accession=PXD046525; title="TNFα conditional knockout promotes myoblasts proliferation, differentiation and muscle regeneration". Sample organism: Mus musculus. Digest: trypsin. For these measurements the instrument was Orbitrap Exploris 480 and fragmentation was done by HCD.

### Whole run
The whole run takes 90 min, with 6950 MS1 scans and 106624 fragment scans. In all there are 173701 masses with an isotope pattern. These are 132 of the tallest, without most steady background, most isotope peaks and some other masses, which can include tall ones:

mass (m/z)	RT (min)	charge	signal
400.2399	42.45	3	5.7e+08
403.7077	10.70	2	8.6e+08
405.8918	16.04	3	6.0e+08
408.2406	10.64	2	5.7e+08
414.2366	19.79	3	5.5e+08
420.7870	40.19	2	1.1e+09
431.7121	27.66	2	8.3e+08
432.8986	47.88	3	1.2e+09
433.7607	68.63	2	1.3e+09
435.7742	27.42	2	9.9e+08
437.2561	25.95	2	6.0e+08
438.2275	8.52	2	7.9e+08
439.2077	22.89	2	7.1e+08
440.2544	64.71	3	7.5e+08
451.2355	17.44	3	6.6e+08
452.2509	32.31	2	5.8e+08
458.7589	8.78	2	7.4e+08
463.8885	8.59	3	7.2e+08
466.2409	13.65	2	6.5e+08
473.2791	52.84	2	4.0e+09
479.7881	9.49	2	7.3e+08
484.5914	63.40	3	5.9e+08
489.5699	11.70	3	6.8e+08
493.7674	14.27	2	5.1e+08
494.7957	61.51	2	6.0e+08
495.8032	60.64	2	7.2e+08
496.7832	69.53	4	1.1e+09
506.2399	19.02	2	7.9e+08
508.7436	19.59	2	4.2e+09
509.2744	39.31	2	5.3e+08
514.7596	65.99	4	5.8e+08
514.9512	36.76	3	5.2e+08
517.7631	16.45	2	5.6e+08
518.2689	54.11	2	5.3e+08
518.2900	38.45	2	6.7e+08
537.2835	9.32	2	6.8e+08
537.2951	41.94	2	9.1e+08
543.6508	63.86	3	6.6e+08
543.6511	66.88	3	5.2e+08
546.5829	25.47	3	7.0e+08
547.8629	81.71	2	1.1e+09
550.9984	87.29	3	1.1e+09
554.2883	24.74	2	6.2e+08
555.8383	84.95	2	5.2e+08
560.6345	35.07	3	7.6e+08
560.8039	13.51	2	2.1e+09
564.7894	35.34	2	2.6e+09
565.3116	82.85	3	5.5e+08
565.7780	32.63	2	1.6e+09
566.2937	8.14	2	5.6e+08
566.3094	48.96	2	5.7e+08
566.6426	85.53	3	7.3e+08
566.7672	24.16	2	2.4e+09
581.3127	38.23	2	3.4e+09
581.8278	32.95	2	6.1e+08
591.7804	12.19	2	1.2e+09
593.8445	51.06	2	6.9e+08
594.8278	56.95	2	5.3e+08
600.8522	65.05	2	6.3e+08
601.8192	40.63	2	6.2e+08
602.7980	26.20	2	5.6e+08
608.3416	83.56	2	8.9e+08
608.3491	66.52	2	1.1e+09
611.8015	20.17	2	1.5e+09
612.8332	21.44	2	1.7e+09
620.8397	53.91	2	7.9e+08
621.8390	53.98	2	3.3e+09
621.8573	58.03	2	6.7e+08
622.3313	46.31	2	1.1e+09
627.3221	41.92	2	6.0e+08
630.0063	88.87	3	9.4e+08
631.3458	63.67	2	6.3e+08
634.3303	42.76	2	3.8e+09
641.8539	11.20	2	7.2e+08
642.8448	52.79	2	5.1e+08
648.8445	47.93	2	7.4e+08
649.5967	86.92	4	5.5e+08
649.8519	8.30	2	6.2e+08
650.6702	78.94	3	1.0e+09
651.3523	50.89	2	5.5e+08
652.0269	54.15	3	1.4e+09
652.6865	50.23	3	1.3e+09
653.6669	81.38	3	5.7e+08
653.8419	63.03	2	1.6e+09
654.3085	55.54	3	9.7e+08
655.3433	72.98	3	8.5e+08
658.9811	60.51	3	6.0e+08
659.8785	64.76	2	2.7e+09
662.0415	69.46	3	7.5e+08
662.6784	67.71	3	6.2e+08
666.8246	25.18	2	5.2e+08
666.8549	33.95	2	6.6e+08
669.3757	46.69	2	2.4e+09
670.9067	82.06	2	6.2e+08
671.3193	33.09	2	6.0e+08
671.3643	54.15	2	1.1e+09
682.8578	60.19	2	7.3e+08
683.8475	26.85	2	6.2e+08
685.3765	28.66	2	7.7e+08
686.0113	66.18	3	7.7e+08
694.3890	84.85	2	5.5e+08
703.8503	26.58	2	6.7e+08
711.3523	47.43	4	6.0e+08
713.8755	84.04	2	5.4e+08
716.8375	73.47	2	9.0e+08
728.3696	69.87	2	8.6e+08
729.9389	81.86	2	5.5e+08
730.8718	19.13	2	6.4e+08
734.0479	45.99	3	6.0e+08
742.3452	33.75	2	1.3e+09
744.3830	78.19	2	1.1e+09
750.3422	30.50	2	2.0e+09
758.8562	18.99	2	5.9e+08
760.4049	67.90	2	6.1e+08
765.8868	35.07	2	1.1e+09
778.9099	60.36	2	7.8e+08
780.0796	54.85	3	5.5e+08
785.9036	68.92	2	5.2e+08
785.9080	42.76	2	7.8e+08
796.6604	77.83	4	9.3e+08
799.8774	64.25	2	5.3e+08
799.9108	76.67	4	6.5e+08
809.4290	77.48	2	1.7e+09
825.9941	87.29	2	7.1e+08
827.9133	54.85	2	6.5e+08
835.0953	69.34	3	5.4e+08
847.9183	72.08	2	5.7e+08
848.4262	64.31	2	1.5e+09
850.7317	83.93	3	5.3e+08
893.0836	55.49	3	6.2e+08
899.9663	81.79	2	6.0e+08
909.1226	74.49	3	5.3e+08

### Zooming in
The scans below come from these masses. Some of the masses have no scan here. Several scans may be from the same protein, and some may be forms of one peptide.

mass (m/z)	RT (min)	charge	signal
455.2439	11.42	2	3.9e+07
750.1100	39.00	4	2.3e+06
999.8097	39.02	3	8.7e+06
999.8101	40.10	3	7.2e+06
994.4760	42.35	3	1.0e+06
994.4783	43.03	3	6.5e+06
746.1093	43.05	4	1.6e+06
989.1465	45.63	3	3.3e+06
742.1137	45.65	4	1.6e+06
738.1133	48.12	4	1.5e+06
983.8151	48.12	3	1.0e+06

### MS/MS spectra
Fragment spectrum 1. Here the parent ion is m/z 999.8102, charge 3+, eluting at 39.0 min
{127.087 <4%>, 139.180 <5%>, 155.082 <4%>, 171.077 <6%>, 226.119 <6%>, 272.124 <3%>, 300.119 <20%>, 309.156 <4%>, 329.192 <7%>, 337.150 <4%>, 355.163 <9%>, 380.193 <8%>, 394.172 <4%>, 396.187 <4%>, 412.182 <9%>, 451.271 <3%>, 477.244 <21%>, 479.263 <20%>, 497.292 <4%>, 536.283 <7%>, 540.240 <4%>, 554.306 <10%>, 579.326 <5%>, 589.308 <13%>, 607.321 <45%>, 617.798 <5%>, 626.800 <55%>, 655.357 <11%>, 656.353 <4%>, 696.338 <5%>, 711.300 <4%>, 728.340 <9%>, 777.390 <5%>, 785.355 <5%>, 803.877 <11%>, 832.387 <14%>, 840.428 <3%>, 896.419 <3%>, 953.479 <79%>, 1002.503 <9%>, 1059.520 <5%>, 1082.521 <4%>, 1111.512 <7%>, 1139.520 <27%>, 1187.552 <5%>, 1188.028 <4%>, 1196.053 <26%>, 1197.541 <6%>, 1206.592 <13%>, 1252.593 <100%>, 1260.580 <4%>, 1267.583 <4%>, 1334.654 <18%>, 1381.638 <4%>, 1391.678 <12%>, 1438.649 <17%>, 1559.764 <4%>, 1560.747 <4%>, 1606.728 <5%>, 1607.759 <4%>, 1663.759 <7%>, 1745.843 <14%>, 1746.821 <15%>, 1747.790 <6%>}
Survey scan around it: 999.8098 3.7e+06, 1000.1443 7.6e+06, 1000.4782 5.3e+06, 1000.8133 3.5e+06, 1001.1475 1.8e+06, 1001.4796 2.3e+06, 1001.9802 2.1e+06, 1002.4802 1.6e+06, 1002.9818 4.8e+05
Match: GPPGAVGAP[Oxidation]GPQGFQGPAGEP[Oxidation]GEP[Oxidation]GQTGPAGPR
Reliability: medium, 75%
Alternatives: something unlisted (very low, 25%)
Fragment matches:
329.19: y3
554.31: y6
655.36: y7
840.43: y9
953.48: y10
477.24: y10++
1082.52: y11
1252.59: y13
626.80: y13++
1381.64: y14
1438.65: y15
1606.73: y17
803.88: y17++
1663.76: y18
832.39: y18++
896.42: y19++
1139.52: y24++
1196.05: y25++
155.08: b2
309.16: b4
380.19: b5
479.26: b6
536.28: b7
607.32: b8
777.39: b10
1002.50: b12
1059.52: b13
1206.59: b14
1334.65: b15
1391.68: b16
1559.76: b18
1745.84: b20
617.80: y13-H2O++
1187.55: y25-NH3++
589.31: b8-H2O
127.09: a2
579.33: a8
171.08: internal P[Oxidation]G
226.12: internal PQ
300.12: internal GEP[Oxidation]
355.16: internal PAGE
396.19: internal P[Oxidation]GPQ

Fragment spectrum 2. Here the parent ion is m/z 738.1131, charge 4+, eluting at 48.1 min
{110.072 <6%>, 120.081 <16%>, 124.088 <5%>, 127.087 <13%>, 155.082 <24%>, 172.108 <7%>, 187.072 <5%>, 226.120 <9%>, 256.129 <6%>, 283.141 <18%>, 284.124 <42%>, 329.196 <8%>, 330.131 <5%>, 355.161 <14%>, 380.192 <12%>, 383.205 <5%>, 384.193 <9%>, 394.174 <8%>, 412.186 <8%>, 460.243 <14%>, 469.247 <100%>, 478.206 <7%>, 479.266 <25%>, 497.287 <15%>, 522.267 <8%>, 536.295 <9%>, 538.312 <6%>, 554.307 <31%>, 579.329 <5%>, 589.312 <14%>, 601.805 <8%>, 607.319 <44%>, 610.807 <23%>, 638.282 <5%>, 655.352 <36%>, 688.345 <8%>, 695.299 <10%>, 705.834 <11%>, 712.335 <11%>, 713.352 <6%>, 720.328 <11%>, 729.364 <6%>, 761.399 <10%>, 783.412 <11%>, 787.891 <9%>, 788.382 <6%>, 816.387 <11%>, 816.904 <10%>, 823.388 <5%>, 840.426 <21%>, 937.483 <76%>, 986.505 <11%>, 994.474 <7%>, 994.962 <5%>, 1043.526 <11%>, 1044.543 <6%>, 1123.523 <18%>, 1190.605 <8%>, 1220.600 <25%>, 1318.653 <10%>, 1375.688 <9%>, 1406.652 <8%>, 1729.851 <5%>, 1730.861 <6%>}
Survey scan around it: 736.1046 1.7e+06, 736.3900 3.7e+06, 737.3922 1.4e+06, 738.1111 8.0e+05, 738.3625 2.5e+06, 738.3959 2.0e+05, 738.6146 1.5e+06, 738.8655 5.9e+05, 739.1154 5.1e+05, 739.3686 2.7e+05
Match: GPPGAVGAPGPQGFQGPAGEPGEPGQTGPAGPR
Reliability: high, 99%
Alternatives: none in contention
Fragment matches:
329.20: y3
497.29: y5
554.31: y6
655.35: y7
783.41: y8
840.43: y9
937.48: y10
469.25: y10++
1220.60: y13
610.81: y13++
1406.65: y15
787.89: y17++
816.39: y18++
1123.52: y24++
155.08: b2
380.19: b5
479.27: b6
607.32: b8
761.40: b10
986.51: b12
1043.53: b13
1190.61: b14
1318.65: b15
1375.69: b16
1729.85: b20
383.21: y4-NH3
460.24: y10-H2O++
601.81: y13-H2O++
589.31: b8-H2O
127.09: a2
579.33: a8
187.07: internal GE
226.12: internal PQ
256.13: internal TGP
283.14: internal GPQ
284.12: internal GEP
355.16: internal PAGE
412.19: internal EPGQ
120.08: immonium F
1730.86: b20 13C

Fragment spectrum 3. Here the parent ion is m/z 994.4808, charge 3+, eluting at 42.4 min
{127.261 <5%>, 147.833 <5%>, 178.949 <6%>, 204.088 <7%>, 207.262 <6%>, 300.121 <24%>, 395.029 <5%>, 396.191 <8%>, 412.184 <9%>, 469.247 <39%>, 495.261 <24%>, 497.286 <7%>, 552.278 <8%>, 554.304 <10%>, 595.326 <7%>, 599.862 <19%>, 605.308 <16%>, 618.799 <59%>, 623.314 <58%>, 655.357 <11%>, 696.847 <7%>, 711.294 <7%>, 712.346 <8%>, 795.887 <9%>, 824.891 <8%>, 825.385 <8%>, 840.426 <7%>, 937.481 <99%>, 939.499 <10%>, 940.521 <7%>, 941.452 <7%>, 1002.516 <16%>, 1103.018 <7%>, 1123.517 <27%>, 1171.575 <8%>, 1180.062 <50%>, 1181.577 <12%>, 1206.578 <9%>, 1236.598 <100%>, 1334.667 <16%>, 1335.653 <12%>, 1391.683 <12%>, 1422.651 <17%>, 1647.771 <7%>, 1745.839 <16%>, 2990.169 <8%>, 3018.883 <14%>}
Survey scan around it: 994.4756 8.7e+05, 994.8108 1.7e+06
Against scan 2, the neutral mass is about 32.00 Da heavier. Recurring here: that scan's y5, y6, y7, y9, y10 and y10++.
Match: GPP[Oxidation]GAVGAPGPQGFQGPAGEP[Oxidation]GEPGQTGPAGPR
Reliability: medium, 70%
Alternatives: something unlisted (very low, 30%)
Fragment matches:
497.29: y5
554.30: y6
655.36: y7
840.43: y9
937.48: y10
469.25: y10++
1236.60: y13
618.80: y13++
1422.65: y15
795.89: y17++
1647.77: y18
1103.02: y23++
1180.06: y25++
396.19: b5
495.26: b6
552.28: b7
623.31: b8
1002.52: b12
1206.58: b14
1334.67: b15
1391.68: b16
1745.84: b20
605.31: b8-H2O
300.12: internal GEP[Oxidation]
412.18: internal EPGQ

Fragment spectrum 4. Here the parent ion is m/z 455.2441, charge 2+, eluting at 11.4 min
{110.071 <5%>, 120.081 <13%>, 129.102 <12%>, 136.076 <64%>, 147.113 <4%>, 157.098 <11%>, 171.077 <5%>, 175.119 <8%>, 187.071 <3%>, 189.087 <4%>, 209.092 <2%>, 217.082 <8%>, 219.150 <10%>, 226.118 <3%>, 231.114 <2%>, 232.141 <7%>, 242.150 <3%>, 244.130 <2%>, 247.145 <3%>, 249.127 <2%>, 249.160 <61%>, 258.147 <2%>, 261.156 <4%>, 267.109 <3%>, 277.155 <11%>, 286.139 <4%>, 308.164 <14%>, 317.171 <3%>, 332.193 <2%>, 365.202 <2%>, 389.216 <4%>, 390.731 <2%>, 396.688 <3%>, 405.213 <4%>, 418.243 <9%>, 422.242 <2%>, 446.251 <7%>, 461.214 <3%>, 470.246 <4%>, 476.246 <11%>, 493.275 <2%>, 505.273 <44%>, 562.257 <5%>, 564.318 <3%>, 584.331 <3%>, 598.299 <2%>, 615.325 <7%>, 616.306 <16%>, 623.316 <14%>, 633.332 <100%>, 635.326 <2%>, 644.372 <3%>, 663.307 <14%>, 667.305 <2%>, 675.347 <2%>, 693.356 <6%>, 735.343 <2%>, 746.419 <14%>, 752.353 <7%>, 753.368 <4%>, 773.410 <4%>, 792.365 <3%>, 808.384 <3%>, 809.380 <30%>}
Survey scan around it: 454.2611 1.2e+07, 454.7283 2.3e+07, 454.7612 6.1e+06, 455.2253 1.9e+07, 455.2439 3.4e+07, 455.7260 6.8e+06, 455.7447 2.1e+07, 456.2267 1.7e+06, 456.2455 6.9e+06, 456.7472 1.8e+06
Match: YLQSGSVR
Reliability: high, 98%
Alternatives: none in contention
Fragment matches:
175.12: y1
418.24: y4
505.27: y5
633.33: y6
317.17: y6++
746.42: y7
277.16: b2
405.21: b3
615.33: y6-H2O
616.31: y6-NH3
308.16: y6-H2O++
365.20: y7-NH3++
249.16: a2
226.12: internal GSV-H2O
242.15: internal LQ
244.13: internal GSV
136.08: immonium Y

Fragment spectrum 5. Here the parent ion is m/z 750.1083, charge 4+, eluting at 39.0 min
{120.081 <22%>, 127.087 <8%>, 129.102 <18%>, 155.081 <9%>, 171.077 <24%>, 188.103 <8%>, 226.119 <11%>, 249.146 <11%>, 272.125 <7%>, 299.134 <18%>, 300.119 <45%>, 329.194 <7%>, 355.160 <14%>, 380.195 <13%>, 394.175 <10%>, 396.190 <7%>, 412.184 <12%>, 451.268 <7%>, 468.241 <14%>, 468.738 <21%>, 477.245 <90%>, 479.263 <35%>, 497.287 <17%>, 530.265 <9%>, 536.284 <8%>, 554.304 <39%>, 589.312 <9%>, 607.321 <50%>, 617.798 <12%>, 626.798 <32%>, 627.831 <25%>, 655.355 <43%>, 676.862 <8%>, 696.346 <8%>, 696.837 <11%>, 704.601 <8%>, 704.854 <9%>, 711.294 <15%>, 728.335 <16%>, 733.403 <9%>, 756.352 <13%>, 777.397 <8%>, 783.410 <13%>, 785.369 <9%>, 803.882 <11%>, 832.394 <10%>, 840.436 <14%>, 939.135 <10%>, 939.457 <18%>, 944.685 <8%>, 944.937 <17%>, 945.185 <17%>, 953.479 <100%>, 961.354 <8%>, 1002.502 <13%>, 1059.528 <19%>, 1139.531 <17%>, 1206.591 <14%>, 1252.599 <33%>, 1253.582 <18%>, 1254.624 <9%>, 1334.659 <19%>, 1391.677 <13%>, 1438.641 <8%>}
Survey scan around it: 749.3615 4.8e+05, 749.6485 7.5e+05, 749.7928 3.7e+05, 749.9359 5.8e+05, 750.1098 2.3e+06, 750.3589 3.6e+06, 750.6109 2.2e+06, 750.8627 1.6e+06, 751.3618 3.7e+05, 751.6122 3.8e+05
Against scan 2, this peptide measures about 47.98 Da heavier. Recurring here: scan 2's b6, b8, y3, y5, y6, y7, y8 and y9.
Match: GPPGAVGAP[Oxidation]GPQGFQGPAGEP[Oxidation]GEP[Oxidation]GQTGPAGPR
Reliability: medium, 70%
Alternatives: something unlisted (very low, 30%)
Fragment matches:
329.19: y3
497.29: y5
249.15: y5++
554.30: y6
655.36: y7
783.41: y8
840.44: y9
953.48: y10
477.25: y10++
1139.53: y12
1252.60: y13
626.80: y13++
1438.64: y15
803.88: y17++
832.39: y18++
155.08: b2
380.20: b5
479.26: b6
536.28: b7
607.32: b8
777.40: b10
1002.50: b12
1059.53: b13
1206.59: b14
1334.66: b15
1391.68: b16
468.24: y10-H2O++
468.74: y10-NH3++
617.80: y13-H2O++
589.31: b8-H2O
127.09: a2
451.27: a6
171.08: internal P[Oxidation]G
226.12: internal PQ
299.13: internal P[Oxidation]GQ
300.12: internal GEP[Oxidation]
355.16: internal PAGE
396.19: internal P[Oxidation]GPQ
120.08: immonium F

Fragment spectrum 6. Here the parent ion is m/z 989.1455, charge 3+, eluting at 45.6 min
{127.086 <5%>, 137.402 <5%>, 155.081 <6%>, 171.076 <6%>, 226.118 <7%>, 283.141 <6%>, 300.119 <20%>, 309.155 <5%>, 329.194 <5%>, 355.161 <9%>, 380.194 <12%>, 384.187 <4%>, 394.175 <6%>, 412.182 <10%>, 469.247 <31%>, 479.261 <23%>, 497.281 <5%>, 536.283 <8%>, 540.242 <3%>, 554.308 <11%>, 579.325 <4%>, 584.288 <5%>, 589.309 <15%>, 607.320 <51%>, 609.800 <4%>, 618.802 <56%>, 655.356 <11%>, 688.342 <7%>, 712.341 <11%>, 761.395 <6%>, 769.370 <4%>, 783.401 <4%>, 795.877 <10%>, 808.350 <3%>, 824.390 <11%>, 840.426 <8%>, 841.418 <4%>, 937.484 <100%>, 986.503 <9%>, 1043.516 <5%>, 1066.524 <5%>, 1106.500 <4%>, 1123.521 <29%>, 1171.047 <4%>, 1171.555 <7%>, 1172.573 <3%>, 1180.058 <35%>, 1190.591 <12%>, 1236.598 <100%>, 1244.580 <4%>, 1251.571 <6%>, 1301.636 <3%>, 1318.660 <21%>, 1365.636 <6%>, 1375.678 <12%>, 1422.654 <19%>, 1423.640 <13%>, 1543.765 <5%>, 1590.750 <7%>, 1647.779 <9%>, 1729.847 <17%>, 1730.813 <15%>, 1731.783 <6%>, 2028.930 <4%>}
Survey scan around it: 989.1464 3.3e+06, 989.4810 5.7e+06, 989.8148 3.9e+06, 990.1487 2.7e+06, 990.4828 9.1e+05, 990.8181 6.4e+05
Relative to scan 2, this peptide measures about 15.99 Da heavier. The peaks in common include that scan's y3, y5, y6, y7, y8, y9, y10 and y10++. Shifted by that mass, divided by the ion's charge: that scan's y13 to 1236.60, y13++ to 618.80, y15 to 1422.65, y17++ to 795.88, y18++ to 824.39.
Match: GPPGAVGAPGPQGFQGPAGEP[Oxidation]GEPGQTGPAGPR
Reliability: medium, 70%
Alternatives: something unlisted (very low, 30%)
Fragment matches:
329.19: y3
497.28: y5
554.31: y6
655.36: y7
783.40: y8
840.43: y9
937.48: y10
469.25: y10++
1066.52: y11
1236.60: y13
618.80: y13++
1365.64: y14
1422.65: y15
1590.75: y17
795.88: y17++
1647.78: y18
824.39: y18++
1180.06: y25++
155.08: b2
309.16: b4
380.19: b5
479.26: b6
536.28: b7
607.32: b8
761.40: b10
986.50: b12
1043.52: b13
1190.59: b14
1318.66: b15
1375.68: b16
1543.77: b18
1729.85: b20
2028.93: b23
609.80: y13-H2O++
1171.05: y25-H2O++
1171.56: y25-NH3++
589.31: b8-H2O
1172.57: b14-H2O
1301.64: b15-NH3
127.09: a2
579.33: a8
171.08: internal P[Oxidation]G
226.12: internal PQ
283.14: internal GPQ
300.12: internal GEP[Oxidation]
355.16: internal PAGE
384.19: internal PGQT
412.18: internal EPGQ

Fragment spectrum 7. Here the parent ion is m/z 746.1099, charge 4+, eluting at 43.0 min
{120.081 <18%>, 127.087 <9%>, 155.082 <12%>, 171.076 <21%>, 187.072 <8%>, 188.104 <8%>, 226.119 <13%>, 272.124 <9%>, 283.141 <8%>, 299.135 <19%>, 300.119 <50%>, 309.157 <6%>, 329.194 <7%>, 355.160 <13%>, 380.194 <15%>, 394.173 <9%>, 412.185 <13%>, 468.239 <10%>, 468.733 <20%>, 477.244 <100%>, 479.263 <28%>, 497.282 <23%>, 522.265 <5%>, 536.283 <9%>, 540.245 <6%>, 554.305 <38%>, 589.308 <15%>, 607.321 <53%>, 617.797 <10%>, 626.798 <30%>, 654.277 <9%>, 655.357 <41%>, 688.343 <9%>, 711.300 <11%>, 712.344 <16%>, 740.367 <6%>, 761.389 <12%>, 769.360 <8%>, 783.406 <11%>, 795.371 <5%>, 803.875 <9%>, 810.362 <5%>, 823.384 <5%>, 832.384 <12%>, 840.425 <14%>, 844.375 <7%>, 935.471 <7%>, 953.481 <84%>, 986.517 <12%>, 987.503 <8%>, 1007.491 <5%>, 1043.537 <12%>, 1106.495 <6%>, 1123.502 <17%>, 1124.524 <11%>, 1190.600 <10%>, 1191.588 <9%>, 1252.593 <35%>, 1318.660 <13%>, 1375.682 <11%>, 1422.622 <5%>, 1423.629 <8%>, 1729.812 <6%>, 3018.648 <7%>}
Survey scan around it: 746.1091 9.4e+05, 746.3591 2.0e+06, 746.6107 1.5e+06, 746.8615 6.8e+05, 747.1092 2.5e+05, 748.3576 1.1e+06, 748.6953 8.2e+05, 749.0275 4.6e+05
Relative to scan 2, the neutral mass is about 31.99 Da heavier. Recurring here: scan 2's b15, b16, y3, y5, y6, y7, y8 and y9. Moved by the same mass, divided by the ion's charge: scan 2's y13 to 1252.59, y13++ to 626.80, y17++ to 803.88, y18++ to 832.38.
Match: GPPGAVGAPGPQGFQGPAGEP[Oxidation]GEP[Oxidation]GQTGPAGPR
Reliability: medium, 70%
Alternatives: something unlisted (very low, 30%)
Fragment matches:
329.19: y3
497.28: y5
554.31: y6
655.36: y7
783.41: y8
840.43: y9
953.48: y10
477.24: y10++
1252.59: y13
626.80: y13++
803.88: y17++
832.38: y18++
155.08: b2
309.16: b4
380.19: b5
479.26: b6
536.28: b7
607.32: b8
761.39: b10
986.52: b12
1043.54: b13
1190.60: b14
1318.66: b15
1375.68: b16
1729.81: b20
935.47: y10-H2O
468.24: y10-H2O++
468.73: y10-NH3++
617.80: y13-H2O++
795.37: y17-NH3++
823.38: y18-H2O++
589.31: b8-H2O
127.09: a2
171.08: internal P[Oxidation]G
187.07: internal GE
226.12: internal PQ
283.14: internal GPQ
299.14: internal P[Oxidation]GQ
300.12: internal GEP[Oxidation]
355.16: internal PAGE
120.08: immonium F

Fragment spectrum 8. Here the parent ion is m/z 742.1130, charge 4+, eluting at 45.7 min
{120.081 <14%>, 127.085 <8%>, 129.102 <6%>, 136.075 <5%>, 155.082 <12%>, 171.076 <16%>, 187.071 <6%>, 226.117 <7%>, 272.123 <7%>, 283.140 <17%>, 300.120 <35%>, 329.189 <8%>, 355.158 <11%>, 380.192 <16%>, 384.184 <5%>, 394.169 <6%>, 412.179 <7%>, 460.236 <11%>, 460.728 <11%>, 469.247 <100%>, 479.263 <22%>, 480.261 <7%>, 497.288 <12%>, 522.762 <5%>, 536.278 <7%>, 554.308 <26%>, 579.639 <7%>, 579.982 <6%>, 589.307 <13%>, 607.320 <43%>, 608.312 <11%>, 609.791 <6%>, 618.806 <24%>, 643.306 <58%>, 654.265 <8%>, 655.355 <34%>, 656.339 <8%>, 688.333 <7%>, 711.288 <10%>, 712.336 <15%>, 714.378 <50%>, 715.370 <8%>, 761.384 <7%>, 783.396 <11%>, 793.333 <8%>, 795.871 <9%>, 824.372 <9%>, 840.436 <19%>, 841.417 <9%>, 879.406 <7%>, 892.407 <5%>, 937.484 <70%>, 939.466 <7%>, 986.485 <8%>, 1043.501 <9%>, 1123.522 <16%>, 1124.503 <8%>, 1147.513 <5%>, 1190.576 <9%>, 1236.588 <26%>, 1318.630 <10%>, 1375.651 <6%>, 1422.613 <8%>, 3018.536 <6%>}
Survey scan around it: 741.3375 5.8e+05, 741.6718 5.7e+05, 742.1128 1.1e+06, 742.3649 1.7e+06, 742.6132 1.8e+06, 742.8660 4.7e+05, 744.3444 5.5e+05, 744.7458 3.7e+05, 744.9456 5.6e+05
Compared with scan 2, the neutral mass is about 16.00 Da heavier. Shared peaks include that scan's y3, y5, y6, y7, y8, y9, y10 and y10++. Moved by the same mass, divided by the ion's charge: scan 2's y13 to 1236.59, y13++ to 618.81.
Match: GPPGAVGAPGPQGFQGPAGEP[Oxidation]GEPGQTGPAGPR
Reliability: medium, 70%
Alternatives: something unlisted (very low, 30%)
Fragment matches:
329.19: y3
497.29: y5
554.31: y6
655.36: y7
783.40: y8
840.44: y9
937.48: y10
469.25: y10++
1236.59: y13
618.81: y13++
795.87: y17++
155.08: b2
380.19: b5
479.26: b6
536.28: b7
607.32: b8
761.38: b10
1190.58: b14
1318.63: b15
1375.65: b16
480.26: y5-NH3
460.24: y10-H2O++
460.73: y10-NH3++
609.79: y13-H2O++
879.41: y19-H2O++
589.31: b8-H2O
127.09: a2
171.08: internal P[Oxidation]G
187.07: internal GE
226.12: internal PQ
283.14: internal GPQ
300.12: internal GEP[Oxidation]
355.16: internal PAGE
384.18: internal PGQT
412.18: internal EPGQ
120.08: immonium F

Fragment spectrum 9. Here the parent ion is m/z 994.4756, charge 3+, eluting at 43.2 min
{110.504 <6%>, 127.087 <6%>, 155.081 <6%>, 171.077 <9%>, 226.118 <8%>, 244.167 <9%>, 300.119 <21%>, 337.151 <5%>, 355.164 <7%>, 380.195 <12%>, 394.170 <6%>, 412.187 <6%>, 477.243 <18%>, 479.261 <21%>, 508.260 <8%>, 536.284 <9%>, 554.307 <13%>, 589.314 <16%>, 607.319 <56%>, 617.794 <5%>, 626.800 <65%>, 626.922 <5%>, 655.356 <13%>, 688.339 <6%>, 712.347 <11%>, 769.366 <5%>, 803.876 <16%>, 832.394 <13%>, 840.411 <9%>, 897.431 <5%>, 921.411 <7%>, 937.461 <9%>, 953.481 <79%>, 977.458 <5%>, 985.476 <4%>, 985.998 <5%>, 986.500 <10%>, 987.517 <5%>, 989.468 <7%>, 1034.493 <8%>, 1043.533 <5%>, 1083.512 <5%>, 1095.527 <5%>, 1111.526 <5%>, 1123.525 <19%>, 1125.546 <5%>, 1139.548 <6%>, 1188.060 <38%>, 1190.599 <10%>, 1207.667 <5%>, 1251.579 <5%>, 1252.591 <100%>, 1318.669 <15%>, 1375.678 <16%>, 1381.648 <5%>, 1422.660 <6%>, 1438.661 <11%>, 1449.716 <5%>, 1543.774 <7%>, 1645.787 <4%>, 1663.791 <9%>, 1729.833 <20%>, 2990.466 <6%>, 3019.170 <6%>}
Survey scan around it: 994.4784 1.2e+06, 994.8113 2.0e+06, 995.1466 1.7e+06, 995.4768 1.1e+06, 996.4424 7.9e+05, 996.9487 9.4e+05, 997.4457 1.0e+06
Relative to scan 2, the neutral mass is about 31.98 Da heavier. Shared peaks include that scan's b12, b13, b14, b15, b16, b20, y6 and y7. Moved by the same mass, divided by the ion's charge: that scan's y13 to 1252.59, y13++ to 626.80, y15 to 1438.66, y17++ to 803.88, y18++ to 832.39.
Match: GPPGAVGAPGPQGFQGPAGEP[Oxidation]GEP[Oxidation]GQTGPAGPR
Reliability: medium, 75%
Alternatives: something unlisted (very low, 25%)
Fragment matches:
554.31: y6
655.36: y7
953.48: y10
477.24: y10++
1139.55: y12
1252.59: y13
626.80: y13++
1381.65: y14
1438.66: y15
803.88: y17++
1663.79: y18
832.39: y18++
1188.06: y25++
155.08: b2
380.20: b5
479.26: b6
536.28: b7
607.32: b8
986.50: b12
1043.53: b13
1190.60: b14
1318.67: b15
1375.68: b16
1543.77: b18
1729.83: b20
617.79: y13-H2O++
1645.79: y18-H2O
989.47: y21-H2O++
589.31: b8-H2O
127.09: a2
171.08: internal P[Oxidation]G
226.12: internal PQ
300.12: internal GEP[Oxidation]
355.16: internal PAGE

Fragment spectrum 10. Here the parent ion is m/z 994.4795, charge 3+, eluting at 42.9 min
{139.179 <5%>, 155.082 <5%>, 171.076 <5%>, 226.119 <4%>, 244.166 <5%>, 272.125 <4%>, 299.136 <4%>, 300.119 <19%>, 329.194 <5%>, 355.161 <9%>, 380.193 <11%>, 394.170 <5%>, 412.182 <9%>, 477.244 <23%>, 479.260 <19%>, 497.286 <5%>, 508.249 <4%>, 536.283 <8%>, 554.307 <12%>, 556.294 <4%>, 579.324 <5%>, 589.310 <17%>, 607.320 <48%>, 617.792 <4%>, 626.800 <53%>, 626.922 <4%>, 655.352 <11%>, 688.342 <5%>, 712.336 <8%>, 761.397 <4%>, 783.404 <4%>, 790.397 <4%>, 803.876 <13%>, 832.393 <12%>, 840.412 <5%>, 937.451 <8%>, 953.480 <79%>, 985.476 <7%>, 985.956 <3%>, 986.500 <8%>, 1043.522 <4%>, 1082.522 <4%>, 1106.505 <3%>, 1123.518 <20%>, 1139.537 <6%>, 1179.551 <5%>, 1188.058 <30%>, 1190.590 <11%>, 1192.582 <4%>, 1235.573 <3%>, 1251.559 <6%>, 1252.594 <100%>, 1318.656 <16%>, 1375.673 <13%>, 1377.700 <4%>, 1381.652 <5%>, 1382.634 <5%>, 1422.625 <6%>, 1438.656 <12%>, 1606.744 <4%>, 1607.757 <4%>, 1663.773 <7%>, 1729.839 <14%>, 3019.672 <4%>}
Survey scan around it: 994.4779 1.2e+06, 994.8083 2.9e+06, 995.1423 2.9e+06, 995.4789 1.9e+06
Against scan 2, the neutral mass is about 31.99 Da heavier. Shared peaks include that scan's b15, b16, b20, y3, y5, y6, y7 and y8. Shifted by that mass, divided by the ion's charge: scan 2's y13 to 1252.59, y13++ to 626.80, y15 to 1438.66, y17++ to 803.88, y18++ to 832.39.
Match: GPPGAVGAPGPQGFQGPAGEP[Oxidation]GEP[Oxidation]GQTGPAGPR
Reliability: medium, 75%
Alternatives: something unlisted (very low, 25%)
Fragment matches:
329.19: y3
497.29: y5
554.31: y6
655.35: y7
783.40: y8
953.48: y10
477.24: y10++
1082.52: y11
1139.54: y12
1252.59: y13
626.80: y13++
1381.65: y14
1438.66: y15
1606.74: y17
803.88: y17++
1663.77: y18
832.39: y18++
1188.06: y25++
155.08: b2
380.19: b5
479.26: b6
536.28: b7
607.32: b8
761.40: b10
986.50: b12
1043.52: b13
1190.59: b14
1318.66: b15
1375.67: b16
1729.84: b20
1235.57: y13-NH3
617.79: y13-H2O++
1179.55: y25-NH3++
589.31: b8-H2O
579.32: a8
171.08: internal P[Oxidation]G
226.12: internal PQ
299.14: internal P[Oxidation]GQ
300.12: internal GEP[Oxidation]
355.16: internal PAGE
1607.76: y17 13C

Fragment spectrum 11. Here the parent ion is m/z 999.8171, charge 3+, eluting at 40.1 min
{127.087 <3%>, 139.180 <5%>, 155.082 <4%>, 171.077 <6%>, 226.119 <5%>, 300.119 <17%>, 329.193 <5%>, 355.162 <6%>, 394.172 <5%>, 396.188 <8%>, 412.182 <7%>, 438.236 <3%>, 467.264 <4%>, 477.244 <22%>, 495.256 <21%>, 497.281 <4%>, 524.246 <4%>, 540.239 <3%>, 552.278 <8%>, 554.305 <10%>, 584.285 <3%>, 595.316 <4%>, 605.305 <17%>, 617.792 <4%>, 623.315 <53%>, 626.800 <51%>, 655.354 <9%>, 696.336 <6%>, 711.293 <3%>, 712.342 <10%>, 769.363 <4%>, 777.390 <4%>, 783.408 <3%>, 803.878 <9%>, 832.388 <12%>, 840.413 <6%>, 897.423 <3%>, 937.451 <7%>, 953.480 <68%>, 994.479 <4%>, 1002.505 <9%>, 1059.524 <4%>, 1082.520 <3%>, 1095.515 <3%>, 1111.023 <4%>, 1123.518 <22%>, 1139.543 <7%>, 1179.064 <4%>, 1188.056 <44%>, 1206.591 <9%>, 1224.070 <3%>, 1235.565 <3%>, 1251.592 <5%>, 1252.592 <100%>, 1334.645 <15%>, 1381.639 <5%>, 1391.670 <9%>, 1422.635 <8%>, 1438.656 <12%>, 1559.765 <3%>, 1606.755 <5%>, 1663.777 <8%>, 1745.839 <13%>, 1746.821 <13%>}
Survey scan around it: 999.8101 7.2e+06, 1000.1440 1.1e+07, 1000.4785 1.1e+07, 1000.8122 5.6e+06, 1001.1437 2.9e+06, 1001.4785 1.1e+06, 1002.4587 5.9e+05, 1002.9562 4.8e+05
Match: GPP[Oxidation]GAVGAPGPQGFQGPAGEP[Oxidation]GEP[Oxidation]GQTGPAGPR
Reliability: very low, 35%
Alternatives: something unlisted (medium, 65%)
Fragment matches:
329.19: y3
497.28: y5
554.31: y6
655.35: y7
783.41: y8
953.48: y10
477.24: y10++
1082.52: y11
1139.54: y12
1252.59: y13
626.80: y13++
1381.64: y14
1438.66: y15
1606.76: y17
803.88: y17++
1663.78: y18
832.39: y18++
1111.02: y23++
1188.06: y25++
155.08: b2
396.19: b5
495.26: b6
552.28: b7
623.32: b8
777.39: b10
1002.51: b12
1059.52: b13
1206.59: b14
1334.65: b15
1391.67: b16
1559.77: b18
1745.84: b20
1235.57: y13-NH3
617.79: y13-H2O++
605.31: b8-H2O
127.09: a2
467.26: a6
595.32: a8
171.08: internal P[Oxidation]G
226.12: internal PQ
300.12: internal GEP[Oxidation]
355.16: internal PAGE
438.24: internal PP[Oxidation]GAV
584.29: internal PGPQGF

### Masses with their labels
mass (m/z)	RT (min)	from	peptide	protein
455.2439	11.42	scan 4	YLQSGSVR	Col1a2
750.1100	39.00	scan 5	GPPGAVGAP[Oxidation]GPQGFQGPAGEP[Oxidation]GEP[Oxidation]GQTGPAGPR (uncertain)	Col1a2, if the peptide is right
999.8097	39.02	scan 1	GPPGAVGAP[Oxidation]GPQGFQGPAGEP[Oxidation]GEP[Oxidation]GQTGPAGPR (uncertain)	Col1a2, if the peptide is right
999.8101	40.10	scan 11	GPP[Oxidation]GAVGAPGPQGFQGPAGEP[Oxidation]GEP[Oxidation]GQTGPAGPR (only a guess)	Col1a2, if the peptide is right
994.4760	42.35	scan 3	GPP[Oxidation]GAVGAPGPQGFQGPAGEP[Oxidation]GEPGQTGPAGPR (uncertain)	Col1a2, if the peptide is right
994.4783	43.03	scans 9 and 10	GPPGAVGAPGPQGFQGPAGEP[Oxidation]GEP[Oxidation]GQTGPAGPR (uncertain)	Col1a2, if the peptide is right
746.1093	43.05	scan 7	GPPGAVGAPGPQGFQGPAGEP[Oxidation]GEP[Oxidation]GQTGPAGPR (uncertain)	Col1a2, if the peptide is right
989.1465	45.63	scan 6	GPPGAVGAPGPQGFQGPAGEP[Oxidation]GEPGQTGPAGPR (uncertain)	Col1a2, if the peptide is right
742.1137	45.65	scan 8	GPPGAVGAPGPQGFQGPAGEP[Oxidation]GEPGQTGPAGPR (uncertain)	Col1a2, if the peptide is right
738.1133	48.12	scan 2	GPPGAVGAPGPQGFQGPAGEPGEPGQTGPAGPR	Col1a2
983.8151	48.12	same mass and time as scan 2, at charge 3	GPPGAVGAPGPQGFQGPAGEPGEPGQTGPAGPR	Col1a2

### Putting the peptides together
- Scans 2 and 4: 2 peptides of Collagen alpha-2(I) chain (Col1a2, Q01149). These scans cover residues 24-31 and 106-138 of its 1372 residues. Scans 1, 3, 5, 6, 7, 8, 9, 10 and 11 may belong here too.